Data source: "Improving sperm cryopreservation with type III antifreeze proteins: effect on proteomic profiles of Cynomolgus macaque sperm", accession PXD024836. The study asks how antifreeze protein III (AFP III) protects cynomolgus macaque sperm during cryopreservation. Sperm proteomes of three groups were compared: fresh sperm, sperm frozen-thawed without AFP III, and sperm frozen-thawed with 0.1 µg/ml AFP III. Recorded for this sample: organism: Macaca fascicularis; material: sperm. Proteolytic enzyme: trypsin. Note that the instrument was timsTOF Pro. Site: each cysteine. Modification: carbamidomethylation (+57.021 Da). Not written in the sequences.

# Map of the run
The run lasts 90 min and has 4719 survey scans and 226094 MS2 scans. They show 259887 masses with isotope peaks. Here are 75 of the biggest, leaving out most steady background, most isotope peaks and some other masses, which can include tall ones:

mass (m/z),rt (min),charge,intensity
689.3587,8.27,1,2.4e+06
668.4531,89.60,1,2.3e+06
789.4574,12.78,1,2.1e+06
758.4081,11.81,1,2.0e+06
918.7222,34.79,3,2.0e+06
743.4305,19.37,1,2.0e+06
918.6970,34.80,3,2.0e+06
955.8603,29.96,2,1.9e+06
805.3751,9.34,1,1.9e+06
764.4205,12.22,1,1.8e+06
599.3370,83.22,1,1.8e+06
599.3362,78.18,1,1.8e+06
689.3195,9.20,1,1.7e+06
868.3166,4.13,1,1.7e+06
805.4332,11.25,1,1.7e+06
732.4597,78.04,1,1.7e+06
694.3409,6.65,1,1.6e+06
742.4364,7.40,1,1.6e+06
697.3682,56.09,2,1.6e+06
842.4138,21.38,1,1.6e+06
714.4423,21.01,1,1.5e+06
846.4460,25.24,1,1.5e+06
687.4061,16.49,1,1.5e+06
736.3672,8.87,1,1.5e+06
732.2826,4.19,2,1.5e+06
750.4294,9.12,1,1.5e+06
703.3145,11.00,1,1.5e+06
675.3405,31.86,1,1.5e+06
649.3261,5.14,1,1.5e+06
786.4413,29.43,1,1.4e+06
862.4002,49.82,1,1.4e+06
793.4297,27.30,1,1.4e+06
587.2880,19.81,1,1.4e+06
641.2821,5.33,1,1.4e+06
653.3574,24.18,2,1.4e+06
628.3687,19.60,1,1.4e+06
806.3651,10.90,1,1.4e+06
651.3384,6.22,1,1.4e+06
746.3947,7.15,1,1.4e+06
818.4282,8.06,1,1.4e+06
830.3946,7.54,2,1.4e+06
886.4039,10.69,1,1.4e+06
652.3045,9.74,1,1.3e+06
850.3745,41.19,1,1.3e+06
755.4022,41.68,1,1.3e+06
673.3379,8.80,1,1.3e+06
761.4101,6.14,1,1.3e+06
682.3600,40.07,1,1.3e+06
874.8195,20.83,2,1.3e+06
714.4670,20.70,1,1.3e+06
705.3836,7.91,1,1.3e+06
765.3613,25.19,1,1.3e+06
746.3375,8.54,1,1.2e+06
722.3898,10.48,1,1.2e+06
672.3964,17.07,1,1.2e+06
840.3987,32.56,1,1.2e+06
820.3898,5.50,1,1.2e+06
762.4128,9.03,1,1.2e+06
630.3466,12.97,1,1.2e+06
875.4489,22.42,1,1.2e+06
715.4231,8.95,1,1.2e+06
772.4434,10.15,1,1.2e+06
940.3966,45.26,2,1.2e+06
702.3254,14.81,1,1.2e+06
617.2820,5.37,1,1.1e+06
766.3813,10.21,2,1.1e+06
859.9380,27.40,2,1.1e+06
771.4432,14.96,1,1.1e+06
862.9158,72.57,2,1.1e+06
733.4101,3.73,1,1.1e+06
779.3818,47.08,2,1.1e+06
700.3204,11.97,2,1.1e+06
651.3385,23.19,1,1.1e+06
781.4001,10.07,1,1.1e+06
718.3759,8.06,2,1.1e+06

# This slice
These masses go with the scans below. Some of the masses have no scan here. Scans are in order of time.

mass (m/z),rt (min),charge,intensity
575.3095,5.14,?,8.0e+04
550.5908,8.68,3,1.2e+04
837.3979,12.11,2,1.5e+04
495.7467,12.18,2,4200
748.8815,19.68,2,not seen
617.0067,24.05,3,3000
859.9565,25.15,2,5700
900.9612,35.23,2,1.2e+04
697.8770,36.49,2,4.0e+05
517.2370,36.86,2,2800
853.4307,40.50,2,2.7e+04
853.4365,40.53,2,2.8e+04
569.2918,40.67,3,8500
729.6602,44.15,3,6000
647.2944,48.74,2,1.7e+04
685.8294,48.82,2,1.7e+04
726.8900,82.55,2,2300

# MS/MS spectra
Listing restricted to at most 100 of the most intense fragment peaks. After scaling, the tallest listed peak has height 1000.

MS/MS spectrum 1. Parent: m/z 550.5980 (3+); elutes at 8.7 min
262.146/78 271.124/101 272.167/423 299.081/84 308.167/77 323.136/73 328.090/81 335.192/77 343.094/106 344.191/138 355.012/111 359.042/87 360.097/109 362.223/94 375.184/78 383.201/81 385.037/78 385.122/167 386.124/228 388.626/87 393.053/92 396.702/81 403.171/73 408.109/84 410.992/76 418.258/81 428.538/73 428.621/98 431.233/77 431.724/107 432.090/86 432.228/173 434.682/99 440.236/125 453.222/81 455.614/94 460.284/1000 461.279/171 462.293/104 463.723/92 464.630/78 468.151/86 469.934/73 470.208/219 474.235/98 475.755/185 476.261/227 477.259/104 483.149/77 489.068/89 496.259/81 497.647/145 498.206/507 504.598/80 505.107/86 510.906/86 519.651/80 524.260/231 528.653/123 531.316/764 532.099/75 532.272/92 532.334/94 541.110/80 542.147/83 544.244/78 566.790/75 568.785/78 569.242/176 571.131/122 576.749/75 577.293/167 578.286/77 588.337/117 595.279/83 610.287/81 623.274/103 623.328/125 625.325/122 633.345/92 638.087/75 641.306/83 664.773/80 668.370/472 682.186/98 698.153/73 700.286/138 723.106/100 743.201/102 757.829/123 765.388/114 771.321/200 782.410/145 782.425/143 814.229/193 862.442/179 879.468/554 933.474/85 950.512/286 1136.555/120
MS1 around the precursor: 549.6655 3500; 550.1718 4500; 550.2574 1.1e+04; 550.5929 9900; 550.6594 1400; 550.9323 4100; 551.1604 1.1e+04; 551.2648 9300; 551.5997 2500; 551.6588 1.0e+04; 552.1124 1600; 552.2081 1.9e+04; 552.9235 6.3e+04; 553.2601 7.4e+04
Proposed sequence: SCHLAMAPNHAVVSR
Confidence: 0.99
What each peak is: 262.146 (y2); 308.167 (internal HAV); 344.191 (y3-NH3); 383.201 (y7-NH3++); 385.122 (b3); 431.233 (y8-H2O++); 431.724 (y8-NH3++); 434.682 (b8++); 440.236 (y8++); 453.222 (internal HLAM); 460.284 (y4); 470.208 (a4); 475.755 (y9++); 498.206 (b4); 531.316 (y5); 532.272 (y10-H2O++); 569.242 (b5); 633.345 (y12++); 668.370 (y6); 700.286 (b6); 765.388 (y7-NH3); 771.321 (b7); 782.425 (y7); 862.442 (y8-NH3); 879.468 (y8); 933.474 (y9-NH3); 950.512 (y9)

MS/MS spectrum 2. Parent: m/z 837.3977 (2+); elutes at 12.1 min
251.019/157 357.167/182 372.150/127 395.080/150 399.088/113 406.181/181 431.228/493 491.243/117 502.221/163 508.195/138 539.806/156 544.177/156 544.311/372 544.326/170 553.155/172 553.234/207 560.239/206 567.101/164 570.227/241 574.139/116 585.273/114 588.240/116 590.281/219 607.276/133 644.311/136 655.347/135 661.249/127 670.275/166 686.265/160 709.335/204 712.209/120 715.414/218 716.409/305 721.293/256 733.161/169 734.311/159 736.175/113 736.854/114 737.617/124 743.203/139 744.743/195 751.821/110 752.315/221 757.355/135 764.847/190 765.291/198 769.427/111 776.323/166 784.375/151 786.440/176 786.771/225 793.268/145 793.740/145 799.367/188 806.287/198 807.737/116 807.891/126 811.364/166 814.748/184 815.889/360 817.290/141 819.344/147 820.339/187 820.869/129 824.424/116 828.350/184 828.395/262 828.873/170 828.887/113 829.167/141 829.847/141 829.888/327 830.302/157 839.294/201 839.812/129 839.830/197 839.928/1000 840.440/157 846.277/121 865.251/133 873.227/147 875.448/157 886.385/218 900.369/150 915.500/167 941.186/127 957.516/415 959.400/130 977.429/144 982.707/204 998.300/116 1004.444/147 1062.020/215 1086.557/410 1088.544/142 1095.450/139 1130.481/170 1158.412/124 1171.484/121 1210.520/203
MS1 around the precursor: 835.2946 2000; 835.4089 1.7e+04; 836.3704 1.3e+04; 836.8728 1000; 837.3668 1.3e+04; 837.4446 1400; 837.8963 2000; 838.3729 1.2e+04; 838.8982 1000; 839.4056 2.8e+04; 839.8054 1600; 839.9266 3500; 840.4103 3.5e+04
Proposed sequence: LTEDEEGNAK[Carbamyl]LQQR
Confidence: 0.40
What each peak is: 431.228 (y3); 544.326 (y4); 570.227 (b5-H2O); 588.240 (b5); 715.414 (y5); 769.427 (y6-NH3); 786.440 (y6); 828.395 (p-H2O++); 828.887 (p-NH3++); 957.516 (y8); 959.400 (b9); 1086.557 (y9); 1130.481 (b10)

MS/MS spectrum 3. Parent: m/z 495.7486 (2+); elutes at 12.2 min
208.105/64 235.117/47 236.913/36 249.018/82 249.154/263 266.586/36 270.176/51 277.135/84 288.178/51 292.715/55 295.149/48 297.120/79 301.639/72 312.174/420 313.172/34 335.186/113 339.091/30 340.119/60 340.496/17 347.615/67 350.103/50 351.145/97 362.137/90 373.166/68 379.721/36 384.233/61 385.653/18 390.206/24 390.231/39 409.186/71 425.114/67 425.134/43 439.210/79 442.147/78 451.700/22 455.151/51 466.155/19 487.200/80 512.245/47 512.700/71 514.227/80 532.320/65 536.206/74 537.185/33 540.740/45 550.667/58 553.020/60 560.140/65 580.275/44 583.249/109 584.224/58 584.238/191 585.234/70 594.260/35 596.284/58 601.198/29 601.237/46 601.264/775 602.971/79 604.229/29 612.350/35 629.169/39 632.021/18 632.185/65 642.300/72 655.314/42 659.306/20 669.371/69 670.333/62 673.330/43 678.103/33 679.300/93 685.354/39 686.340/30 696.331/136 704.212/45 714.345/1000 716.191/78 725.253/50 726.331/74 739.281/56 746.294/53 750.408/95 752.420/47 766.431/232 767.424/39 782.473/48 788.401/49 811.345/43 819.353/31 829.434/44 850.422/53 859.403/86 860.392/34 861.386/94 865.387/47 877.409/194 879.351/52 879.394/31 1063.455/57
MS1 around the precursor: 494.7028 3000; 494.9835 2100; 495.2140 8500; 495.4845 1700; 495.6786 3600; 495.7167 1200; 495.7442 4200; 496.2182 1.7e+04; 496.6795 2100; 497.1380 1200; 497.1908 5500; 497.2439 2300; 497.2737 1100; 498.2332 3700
Proposed sequence: LYLSSDHR
Confidence: 0.99
What each peak is: 249.154 (a2); 295.149 (y2-NH3); 312.174 (y2); 340.119 (internal SDH); 390.231 (b3); 409.186 (y3-H2O); 439.210 (y7++); 514.227 (y4); 583.249 (y5-H2O); 584.238 (y5-NH3); 601.264 (y5); 696.331 (y6-H2O); 714.345 (y6); 859.403 (y7-H2O); 860.392 (y7-NH3); 877.409 (y7)

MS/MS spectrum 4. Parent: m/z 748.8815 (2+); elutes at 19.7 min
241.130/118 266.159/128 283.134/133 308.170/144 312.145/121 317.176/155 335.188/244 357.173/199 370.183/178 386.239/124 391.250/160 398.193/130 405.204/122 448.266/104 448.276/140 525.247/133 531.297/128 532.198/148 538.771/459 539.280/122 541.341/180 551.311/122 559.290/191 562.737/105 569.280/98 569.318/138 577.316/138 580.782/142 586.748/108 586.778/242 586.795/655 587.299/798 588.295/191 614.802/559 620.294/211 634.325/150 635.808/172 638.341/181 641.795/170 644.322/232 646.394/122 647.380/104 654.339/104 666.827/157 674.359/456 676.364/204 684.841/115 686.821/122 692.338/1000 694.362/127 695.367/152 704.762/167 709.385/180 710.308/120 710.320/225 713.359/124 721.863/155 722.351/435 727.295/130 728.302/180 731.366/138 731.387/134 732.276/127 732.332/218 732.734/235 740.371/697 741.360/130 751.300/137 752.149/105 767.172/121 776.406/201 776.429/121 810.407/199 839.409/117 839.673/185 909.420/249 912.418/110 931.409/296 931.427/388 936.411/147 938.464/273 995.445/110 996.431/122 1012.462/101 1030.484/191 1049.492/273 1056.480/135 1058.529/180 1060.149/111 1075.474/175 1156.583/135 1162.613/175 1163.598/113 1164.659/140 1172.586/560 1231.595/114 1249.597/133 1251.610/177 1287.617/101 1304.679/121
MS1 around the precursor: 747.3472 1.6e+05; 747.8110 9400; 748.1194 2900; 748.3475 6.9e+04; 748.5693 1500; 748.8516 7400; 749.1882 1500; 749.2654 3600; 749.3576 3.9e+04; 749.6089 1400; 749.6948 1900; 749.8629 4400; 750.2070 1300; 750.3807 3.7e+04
Proposed sequence: LPNPHYTPEISTK
Confidence: 0.99
What each peak is: 317.176 (y3-H2O); 335.188 (y3); 405.204 (b4-NH3); 448.276 (y4); 525.247 (b9++); 531.297 (a5); 559.290 (b5); 577.316 (y5); 586.795 (y10++); 587.299 (y10++ isotope); 666.827 (b12-H2O++); 674.359 (y6); 692.338 (y12++); 722.351 (b6); 740.371 (p-NH3++); 938.464 (y8); 1049.492 (b9); 1172.586 (y10); 1231.595 (b11-H2O); 1249.597 (b11)

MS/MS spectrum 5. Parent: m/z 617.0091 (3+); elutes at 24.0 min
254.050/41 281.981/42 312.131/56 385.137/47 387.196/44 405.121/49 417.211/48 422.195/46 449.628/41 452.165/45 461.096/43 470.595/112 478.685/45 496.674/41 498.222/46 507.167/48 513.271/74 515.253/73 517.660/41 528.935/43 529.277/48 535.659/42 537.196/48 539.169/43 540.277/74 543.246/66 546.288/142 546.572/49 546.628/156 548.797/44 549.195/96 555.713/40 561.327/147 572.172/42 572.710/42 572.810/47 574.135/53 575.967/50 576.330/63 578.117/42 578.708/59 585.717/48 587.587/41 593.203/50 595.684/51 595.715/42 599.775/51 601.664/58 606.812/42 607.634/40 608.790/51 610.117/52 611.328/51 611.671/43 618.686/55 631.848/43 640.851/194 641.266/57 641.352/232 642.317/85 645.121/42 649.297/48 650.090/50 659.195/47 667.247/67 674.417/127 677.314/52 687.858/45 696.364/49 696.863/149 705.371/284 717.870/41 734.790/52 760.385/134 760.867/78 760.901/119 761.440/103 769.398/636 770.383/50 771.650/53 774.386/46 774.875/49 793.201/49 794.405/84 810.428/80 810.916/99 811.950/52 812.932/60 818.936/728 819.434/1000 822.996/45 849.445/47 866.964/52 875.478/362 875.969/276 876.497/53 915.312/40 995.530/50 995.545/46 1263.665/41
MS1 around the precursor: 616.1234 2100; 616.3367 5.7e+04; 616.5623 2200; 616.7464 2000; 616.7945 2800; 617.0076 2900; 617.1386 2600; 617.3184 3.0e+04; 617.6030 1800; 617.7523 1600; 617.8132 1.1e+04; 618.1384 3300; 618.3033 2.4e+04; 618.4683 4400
Proposed sequence: VLVQEERPHSLSSLVR
Confidence: 0.99
What each peak is: 513.271 (y13+++); 543.246 (internal QEER); 546.288 (y14+++); 561.327 (y5); 576.330 (y10++); 611.328 (p-NH3+++); 631.848 (y11-H2O++); 640.851 (y11++); 641.352 (y11++ isotope); 674.417 (y6); 696.364 (y12-H2O++); 696.863 (y12-NH3++); 705.371 (y12++); 760.385 (y13-H2O++); 760.901 (y13-NH3++); 761.440 (y7); 769.398 (y13++); 810.428 (y14-NH3++); 818.936 (y14++); 819.434 (y14++ isotope); 866.964 (y15-NH3++); 875.478 (y15++); 995.545 (y9); 1263.665 (y11-NH3)

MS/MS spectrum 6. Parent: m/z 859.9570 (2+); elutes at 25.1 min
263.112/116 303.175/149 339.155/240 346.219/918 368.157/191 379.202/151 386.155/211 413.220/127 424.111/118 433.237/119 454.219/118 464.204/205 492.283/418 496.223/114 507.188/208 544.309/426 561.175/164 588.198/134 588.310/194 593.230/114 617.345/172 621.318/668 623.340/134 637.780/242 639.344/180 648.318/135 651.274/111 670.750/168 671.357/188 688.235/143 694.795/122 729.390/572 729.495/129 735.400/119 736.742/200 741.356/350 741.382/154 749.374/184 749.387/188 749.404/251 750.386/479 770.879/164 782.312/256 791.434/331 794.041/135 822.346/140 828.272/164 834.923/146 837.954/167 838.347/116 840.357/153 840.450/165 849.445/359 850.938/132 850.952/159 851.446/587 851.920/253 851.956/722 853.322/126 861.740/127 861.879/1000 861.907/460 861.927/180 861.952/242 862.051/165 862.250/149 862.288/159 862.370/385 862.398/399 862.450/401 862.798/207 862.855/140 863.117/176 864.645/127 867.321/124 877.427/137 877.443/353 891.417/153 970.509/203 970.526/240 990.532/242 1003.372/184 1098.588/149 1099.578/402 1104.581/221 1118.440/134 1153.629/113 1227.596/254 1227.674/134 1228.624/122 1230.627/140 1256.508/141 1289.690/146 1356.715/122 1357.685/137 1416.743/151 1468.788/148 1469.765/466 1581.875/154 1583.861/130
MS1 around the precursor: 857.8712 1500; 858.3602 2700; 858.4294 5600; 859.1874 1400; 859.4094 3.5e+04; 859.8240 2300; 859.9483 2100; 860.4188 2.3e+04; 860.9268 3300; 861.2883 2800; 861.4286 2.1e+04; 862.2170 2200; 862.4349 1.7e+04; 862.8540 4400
Proposed sequence: HLLQEQQLNALQQR
Confidence: 0.99
What each peak is: 303.175 (y2); 346.219 (b3-H2O); 413.220 (y3-H2O); 492.283 (b4); 544.309 (y4); 588.310 (b10++); 621.318 (b5); 729.390 (y6); 749.387 (b6); 791.434 (y13++); 849.445 (a7); 850.952 (p-H2O++); 851.446 (p-NH3++); 877.443 (b7); 970.526 (y8); 990.532 (b8); 1098.588 (y9); 1104.581 (b9); 1416.743 (b12); 1468.788 (y12); 1581.875 (y13)

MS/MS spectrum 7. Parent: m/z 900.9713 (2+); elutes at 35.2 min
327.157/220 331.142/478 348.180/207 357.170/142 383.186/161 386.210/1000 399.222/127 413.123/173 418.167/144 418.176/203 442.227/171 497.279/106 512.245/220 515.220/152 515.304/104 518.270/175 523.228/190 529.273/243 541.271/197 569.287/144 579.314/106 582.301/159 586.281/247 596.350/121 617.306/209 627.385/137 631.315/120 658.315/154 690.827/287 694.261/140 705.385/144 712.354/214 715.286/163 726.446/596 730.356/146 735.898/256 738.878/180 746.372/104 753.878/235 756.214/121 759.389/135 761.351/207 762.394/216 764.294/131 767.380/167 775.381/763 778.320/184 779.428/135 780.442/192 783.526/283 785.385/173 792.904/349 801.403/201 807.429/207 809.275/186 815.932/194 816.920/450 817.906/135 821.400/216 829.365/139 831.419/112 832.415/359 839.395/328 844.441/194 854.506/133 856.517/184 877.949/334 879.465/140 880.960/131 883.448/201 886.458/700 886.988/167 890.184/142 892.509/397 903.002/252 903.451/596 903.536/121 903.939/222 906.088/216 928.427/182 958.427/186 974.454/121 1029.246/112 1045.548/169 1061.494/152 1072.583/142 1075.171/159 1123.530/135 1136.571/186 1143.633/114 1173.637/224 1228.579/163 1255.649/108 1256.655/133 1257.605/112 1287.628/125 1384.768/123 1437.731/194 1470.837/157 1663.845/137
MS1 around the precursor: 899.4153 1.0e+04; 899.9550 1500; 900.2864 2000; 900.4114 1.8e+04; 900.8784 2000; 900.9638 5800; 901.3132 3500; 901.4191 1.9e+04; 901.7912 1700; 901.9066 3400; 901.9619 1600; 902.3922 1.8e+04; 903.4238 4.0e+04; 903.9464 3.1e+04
Proposed sequence: AVCSPLTSMQVIKPNR
Confidence: 0.99
What each peak is: 331.142 (b3); 386.210 (y3); 418.176 (b4); 497.279 (y4-NH3); 515.220 (b5); 627.385 (y5); 726.446 (y6); 735.898 (y13++); 815.932 (y14++); 854.506 (y7); 1072.583 (y9); 1173.637 (y10); 1287.628 (b12); 1470.837 (y13)

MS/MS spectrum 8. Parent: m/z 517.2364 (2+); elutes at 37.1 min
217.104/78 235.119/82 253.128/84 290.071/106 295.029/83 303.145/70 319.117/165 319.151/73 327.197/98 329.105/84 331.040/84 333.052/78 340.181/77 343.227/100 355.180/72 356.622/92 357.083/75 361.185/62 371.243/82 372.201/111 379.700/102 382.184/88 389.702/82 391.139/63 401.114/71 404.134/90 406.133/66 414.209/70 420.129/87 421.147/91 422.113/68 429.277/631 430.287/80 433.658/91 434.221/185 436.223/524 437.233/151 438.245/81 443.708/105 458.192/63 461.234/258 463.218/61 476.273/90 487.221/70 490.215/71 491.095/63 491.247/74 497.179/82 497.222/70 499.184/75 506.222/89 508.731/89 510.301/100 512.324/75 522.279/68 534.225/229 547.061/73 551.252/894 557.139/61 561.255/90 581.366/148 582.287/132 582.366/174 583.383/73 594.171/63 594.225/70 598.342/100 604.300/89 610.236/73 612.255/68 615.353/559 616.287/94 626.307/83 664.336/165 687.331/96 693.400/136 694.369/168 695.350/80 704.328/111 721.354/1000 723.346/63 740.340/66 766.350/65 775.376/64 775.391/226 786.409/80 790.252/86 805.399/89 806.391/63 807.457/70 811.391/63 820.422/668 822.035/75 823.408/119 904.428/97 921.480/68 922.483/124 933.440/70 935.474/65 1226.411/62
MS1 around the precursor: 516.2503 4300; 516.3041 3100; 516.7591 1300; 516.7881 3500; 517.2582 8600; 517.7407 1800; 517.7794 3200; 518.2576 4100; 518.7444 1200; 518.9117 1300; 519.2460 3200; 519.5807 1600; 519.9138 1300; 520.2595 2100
Proposed sequence: EECWGKPK
Confidence: 0.70
What each peak is: 401.114 (b3-H2O); 429.277 (y4); 443.708 (y7-H2O++); 508.731 (p-NH3++); 598.342 (y5-NH3); 615.353 (y5); 775.391 (y6); 904.428 (y7)

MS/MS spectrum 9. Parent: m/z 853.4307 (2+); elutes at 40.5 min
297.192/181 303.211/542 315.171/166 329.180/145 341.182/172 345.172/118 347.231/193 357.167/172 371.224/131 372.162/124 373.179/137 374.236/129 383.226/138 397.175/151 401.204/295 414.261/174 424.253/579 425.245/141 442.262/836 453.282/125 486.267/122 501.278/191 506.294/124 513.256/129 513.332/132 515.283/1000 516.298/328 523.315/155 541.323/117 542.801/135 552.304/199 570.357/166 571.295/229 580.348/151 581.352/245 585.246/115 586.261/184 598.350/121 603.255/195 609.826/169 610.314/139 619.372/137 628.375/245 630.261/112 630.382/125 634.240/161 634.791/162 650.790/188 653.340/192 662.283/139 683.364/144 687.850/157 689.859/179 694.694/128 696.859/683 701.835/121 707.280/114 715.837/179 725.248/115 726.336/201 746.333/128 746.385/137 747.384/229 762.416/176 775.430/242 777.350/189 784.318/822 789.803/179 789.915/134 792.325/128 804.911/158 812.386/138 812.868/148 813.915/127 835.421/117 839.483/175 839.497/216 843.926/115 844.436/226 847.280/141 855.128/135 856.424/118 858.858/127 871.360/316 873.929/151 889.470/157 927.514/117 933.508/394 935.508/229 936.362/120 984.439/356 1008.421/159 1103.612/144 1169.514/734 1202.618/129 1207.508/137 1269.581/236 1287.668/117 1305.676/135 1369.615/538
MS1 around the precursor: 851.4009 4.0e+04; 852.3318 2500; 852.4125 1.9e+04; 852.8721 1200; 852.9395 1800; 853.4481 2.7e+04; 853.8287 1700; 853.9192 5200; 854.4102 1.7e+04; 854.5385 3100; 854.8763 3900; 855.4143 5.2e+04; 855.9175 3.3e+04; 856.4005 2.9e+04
Proposed sequence: VDVSSN[Deamidated]GLGTFIPDKR
Confidence: 0.99
What each peak is: 303.211 (y2); 329.180 (internal GLGT); 341.182 (internal PDK); 401.204 (b4); 515.283 (y9-NH3++); 552.304 (y10++); 585.246 (b6-H2O); 603.255 (b6); 609.826 (y11++); 628.375 (y5); 653.340 (y12++); 687.850 (y13-H2O++); 696.859 (y13++); 746.385 (y14++); 775.430 (y6); 812.386 (b9-H2O); 844.436 (p-H2O++); 933.508 (y8); 1103.612 (y10); 1287.668 (y12-H2O); 1305.676 (y12)

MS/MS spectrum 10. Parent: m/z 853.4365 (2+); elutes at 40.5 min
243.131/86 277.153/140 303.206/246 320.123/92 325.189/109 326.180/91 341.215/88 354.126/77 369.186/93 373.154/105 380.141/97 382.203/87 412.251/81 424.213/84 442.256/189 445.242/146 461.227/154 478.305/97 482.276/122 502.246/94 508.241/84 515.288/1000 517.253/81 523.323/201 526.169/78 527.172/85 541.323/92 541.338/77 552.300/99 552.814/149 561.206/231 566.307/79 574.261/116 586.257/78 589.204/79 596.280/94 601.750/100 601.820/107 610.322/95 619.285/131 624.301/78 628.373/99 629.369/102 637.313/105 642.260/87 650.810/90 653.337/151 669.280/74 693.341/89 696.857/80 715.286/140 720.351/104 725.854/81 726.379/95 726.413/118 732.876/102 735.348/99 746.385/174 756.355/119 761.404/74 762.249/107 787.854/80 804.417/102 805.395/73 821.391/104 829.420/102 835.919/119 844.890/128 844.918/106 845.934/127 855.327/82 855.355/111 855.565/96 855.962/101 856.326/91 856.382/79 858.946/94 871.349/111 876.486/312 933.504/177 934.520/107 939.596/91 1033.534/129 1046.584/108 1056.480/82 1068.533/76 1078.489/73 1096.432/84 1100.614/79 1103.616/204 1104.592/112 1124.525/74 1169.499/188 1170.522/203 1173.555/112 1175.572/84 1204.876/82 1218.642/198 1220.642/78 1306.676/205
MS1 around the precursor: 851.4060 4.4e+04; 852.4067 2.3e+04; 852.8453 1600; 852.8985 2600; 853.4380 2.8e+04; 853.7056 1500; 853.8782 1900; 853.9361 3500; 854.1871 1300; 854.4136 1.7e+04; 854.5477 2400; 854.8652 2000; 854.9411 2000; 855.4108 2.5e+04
Same precursor as scan 9 and at about the same time. Recurring here: that scan's y2, y5, y8, y10, y10++, y12++, y13++ and y14++.
Proposed sequence: VDVSSN[Deamidated]GLGTFIPDKR
Confidence: 0.98
What each peak is: 303.206 (y2); 515.288 (y4); 552.300 (y10++); 628.373 (y5); 642.260 (b7-H2O); 653.337 (y12++); 696.857 (y13++); 746.385 (y14++); 844.918 (p-NH3++); 876.486 (y7); 933.504 (y8); 1046.584 (y9); 1078.489 (b11); 1103.616 (y10); 1173.555 (b12-H2O); 1218.642 (y11)

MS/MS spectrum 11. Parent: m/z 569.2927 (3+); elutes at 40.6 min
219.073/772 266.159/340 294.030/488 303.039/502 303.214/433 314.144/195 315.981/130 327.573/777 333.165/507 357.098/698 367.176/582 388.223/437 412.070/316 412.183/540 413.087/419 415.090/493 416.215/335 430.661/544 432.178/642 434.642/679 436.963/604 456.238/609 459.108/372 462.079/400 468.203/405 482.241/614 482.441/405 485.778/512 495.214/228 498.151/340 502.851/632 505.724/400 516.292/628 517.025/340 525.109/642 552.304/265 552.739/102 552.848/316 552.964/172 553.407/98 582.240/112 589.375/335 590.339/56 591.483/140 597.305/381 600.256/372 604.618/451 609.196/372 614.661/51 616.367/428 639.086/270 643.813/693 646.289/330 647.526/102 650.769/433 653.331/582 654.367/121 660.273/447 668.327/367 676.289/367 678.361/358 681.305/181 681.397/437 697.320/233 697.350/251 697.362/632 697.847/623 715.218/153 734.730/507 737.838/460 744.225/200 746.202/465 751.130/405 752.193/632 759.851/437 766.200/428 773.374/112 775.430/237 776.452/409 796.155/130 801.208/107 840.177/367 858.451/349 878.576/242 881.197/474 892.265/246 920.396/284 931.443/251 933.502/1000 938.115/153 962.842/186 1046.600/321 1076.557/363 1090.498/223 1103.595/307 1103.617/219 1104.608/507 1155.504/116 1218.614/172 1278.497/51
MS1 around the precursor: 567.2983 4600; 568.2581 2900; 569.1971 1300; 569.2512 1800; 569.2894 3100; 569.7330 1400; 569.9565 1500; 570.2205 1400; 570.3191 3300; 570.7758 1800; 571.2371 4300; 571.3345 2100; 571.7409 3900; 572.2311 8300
Same neutral mass and time as scan 9, whose y2, y6, y8, y10, y10++ and y12++ are here too. So it is probably the same peptide, though this scan can't settle it alone.
Proposed sequence: unknown

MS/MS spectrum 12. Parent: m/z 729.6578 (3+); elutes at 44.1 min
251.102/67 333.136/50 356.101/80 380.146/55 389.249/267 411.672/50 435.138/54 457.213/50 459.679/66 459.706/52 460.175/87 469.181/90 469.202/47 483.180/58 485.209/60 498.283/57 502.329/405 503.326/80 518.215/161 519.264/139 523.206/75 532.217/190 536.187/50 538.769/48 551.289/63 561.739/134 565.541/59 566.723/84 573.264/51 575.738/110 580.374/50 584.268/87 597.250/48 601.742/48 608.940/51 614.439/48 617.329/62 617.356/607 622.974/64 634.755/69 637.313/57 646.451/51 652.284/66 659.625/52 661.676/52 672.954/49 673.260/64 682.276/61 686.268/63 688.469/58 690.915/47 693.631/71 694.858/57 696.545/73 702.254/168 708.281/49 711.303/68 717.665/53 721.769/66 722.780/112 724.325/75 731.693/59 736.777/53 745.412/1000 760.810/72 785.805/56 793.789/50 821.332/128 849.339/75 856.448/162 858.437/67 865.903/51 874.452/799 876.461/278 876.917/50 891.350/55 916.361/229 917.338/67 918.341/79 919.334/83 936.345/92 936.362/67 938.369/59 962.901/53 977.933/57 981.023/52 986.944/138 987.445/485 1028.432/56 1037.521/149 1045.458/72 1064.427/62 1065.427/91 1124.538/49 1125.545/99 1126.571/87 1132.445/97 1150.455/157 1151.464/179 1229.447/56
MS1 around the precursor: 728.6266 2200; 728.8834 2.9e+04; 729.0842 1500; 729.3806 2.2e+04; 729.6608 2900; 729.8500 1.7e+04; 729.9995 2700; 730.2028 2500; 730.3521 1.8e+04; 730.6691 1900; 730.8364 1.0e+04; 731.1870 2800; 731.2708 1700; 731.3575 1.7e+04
Proposed sequence: VDPYHSCGFSYEQDLTLR
Confidence: 0.99
What each peak is: 251.102 (internal SY); 389.249 (y3); 457.213 (b4-H2O); 485.209 (internal PYHS); 502.329 (y4); 519.264 (y8++); 523.206 (b9-H2O++); 532.217 (b9++); 566.723 (b10-H2O++); 575.738 (b10++); 617.356 (y5); 745.412 (y6); 785.805 (b13++); 856.448 (y7-H2O); 874.452 (y7); 891.350 (b15-NH3++); 916.361 (b8); 977.933 (y16-H2O++); 986.944 (y16++); 1037.521 (y8); 1124.538 (y9); 1132.445 (b10-H2O); 1150.455 (b10); 1151.464 (b10 isotope)

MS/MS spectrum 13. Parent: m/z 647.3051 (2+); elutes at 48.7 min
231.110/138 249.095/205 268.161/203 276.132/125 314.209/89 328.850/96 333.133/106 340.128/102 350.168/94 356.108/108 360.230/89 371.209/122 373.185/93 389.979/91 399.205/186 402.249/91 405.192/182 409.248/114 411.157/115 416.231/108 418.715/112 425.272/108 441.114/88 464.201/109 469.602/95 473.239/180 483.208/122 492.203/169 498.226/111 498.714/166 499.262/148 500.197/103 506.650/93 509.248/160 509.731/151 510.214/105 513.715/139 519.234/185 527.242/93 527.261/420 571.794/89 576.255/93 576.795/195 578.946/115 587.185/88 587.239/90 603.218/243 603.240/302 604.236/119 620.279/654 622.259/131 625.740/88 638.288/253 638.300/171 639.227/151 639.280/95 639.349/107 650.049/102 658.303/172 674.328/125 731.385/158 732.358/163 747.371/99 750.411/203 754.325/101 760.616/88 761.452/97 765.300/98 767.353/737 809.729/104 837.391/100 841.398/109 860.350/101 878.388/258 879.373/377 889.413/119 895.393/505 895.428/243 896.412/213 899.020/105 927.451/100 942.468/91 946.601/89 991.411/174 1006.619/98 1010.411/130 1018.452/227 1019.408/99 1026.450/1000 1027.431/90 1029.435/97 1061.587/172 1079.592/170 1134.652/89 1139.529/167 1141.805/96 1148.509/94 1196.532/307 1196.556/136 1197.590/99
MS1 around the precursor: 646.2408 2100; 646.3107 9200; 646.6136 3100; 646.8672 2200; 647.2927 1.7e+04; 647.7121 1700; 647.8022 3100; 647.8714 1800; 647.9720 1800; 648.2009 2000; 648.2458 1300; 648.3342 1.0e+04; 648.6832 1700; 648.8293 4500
Proposed sequence: PGIMQFTNEEK
Confidence: 0.99
What each peak is: 268.161 (b3); 371.209 (a4); 373.185 (internal IMQ); 399.205 (b4); 405.192 (y3); 492.203 (internal FTNE); 499.262 (a5); 509.248 (b5-H2O); 519.234 (y4); 527.261 (b5); 620.279 (y5); 638.300 (p-H2O++); 674.328 (b6); 767.353 (y6); 878.388 (y7-NH3); 889.413 (b8); 895.428 (y7); 1018.452 (b9); 1026.450 (y8); 1139.529 (y9); 1196.556 (y10)

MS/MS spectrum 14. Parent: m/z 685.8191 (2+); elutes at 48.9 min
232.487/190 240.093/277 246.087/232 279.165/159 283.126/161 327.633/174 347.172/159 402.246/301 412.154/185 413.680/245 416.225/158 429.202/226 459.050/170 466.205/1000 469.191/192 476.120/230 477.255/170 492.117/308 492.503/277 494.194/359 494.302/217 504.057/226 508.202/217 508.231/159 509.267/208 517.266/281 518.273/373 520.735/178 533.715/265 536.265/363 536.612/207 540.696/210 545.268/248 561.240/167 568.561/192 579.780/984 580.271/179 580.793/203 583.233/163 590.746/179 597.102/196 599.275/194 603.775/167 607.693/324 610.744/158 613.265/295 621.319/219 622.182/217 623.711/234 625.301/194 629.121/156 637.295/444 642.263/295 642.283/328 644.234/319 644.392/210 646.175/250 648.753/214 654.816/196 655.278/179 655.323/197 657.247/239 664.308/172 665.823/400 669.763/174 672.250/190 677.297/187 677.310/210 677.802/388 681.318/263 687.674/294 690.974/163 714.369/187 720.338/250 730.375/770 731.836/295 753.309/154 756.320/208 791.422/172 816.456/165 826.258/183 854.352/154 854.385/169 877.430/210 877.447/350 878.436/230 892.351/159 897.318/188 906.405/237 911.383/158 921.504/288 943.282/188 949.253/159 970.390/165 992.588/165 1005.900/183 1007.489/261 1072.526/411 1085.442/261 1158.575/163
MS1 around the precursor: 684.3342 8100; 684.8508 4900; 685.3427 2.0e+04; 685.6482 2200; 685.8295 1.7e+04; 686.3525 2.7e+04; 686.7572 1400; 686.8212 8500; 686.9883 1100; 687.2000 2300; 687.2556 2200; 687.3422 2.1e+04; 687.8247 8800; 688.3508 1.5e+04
Proposed sequence: PDSGHFNVDNIR
Confidence: 0.99
What each peak is: 402.246 (y3); 494.194 (b5); 517.266 (y4); 533.715 (b10-NH3++); 536.265 (y9++); 579.780 (y10++); 637.295 (y11++); 677.310 (p-NH3++); 730.375 (y6); 854.385 (b8); 877.447 (y7); 1158.575 (y10)

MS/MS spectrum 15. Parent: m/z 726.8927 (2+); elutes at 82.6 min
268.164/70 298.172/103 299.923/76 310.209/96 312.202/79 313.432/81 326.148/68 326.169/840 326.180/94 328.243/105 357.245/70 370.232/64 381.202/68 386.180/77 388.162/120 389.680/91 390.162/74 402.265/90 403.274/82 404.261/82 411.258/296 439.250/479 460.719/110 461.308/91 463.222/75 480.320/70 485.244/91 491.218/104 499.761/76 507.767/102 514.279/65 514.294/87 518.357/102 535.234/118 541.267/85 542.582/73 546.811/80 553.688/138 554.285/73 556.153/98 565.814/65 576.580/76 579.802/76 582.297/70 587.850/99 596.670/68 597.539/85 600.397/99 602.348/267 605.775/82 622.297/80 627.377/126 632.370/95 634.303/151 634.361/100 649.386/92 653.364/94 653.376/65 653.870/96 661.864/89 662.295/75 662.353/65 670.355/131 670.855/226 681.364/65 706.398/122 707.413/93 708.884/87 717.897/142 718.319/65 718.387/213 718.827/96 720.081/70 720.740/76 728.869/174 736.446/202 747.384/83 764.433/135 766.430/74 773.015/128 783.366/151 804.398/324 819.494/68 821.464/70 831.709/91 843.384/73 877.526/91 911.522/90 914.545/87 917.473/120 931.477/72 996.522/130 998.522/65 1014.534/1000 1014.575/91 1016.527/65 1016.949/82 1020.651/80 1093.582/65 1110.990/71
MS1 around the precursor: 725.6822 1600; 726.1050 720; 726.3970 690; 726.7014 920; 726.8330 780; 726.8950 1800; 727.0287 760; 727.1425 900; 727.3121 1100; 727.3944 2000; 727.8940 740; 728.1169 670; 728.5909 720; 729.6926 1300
Proposed sequence: LPDLPIGLVFHTM
Confidence: 0.99
What each peak is: 268.164 (internal PIG); 298.172 (a3); 326.169 (b3); 386.180 (internal FHT); 388.162 (y3); 411.258 (a4); 439.250 (b4); 485.244 (internal VFHT); 507.767 (y9++); 535.234 (y4); 627.377 (internal PIGLVF); 634.303 (y5); 649.386 (b6); 670.355 (y12++); 706.398 (b7); 717.897 (p-H2O++); 718.387 (p-NH3++); 747.384 (y6); 804.398 (y7); 819.494 (b8); 917.473 (y8); 996.522 (y9-H2O); 1014.534 (y9)

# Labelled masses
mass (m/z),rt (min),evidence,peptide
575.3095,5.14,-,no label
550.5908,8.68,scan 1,SCHLAMAPNHAVVSR
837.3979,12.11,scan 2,LTEDEEGNAK[Carbamyl]LQQR (only a guess)
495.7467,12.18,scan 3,LYLSSDHR
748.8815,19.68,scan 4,LPNPHYTPEISTK
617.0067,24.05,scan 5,VLVQEERPHSLSSLVR
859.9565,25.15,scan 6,HLLQEQQLNALQQR
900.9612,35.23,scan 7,AVCSPLTSMQVIKPNR
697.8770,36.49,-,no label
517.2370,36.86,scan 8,EECWGKPK (uncertain)
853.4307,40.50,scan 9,VDVSSN[Deamidated]GLGTFIPDKR
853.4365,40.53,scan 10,VDVSSN[Deamidated]GLGTFIPDKR
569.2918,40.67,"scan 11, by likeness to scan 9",VDVSSN[Deamidated]GLGTFIPDKR
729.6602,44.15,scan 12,VDPYHSCGFSYEQDLTLR
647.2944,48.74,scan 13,PGIMQFTNEEK
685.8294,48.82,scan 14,PDSGHFNVDNIR
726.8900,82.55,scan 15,LPDLPIGLVFHTM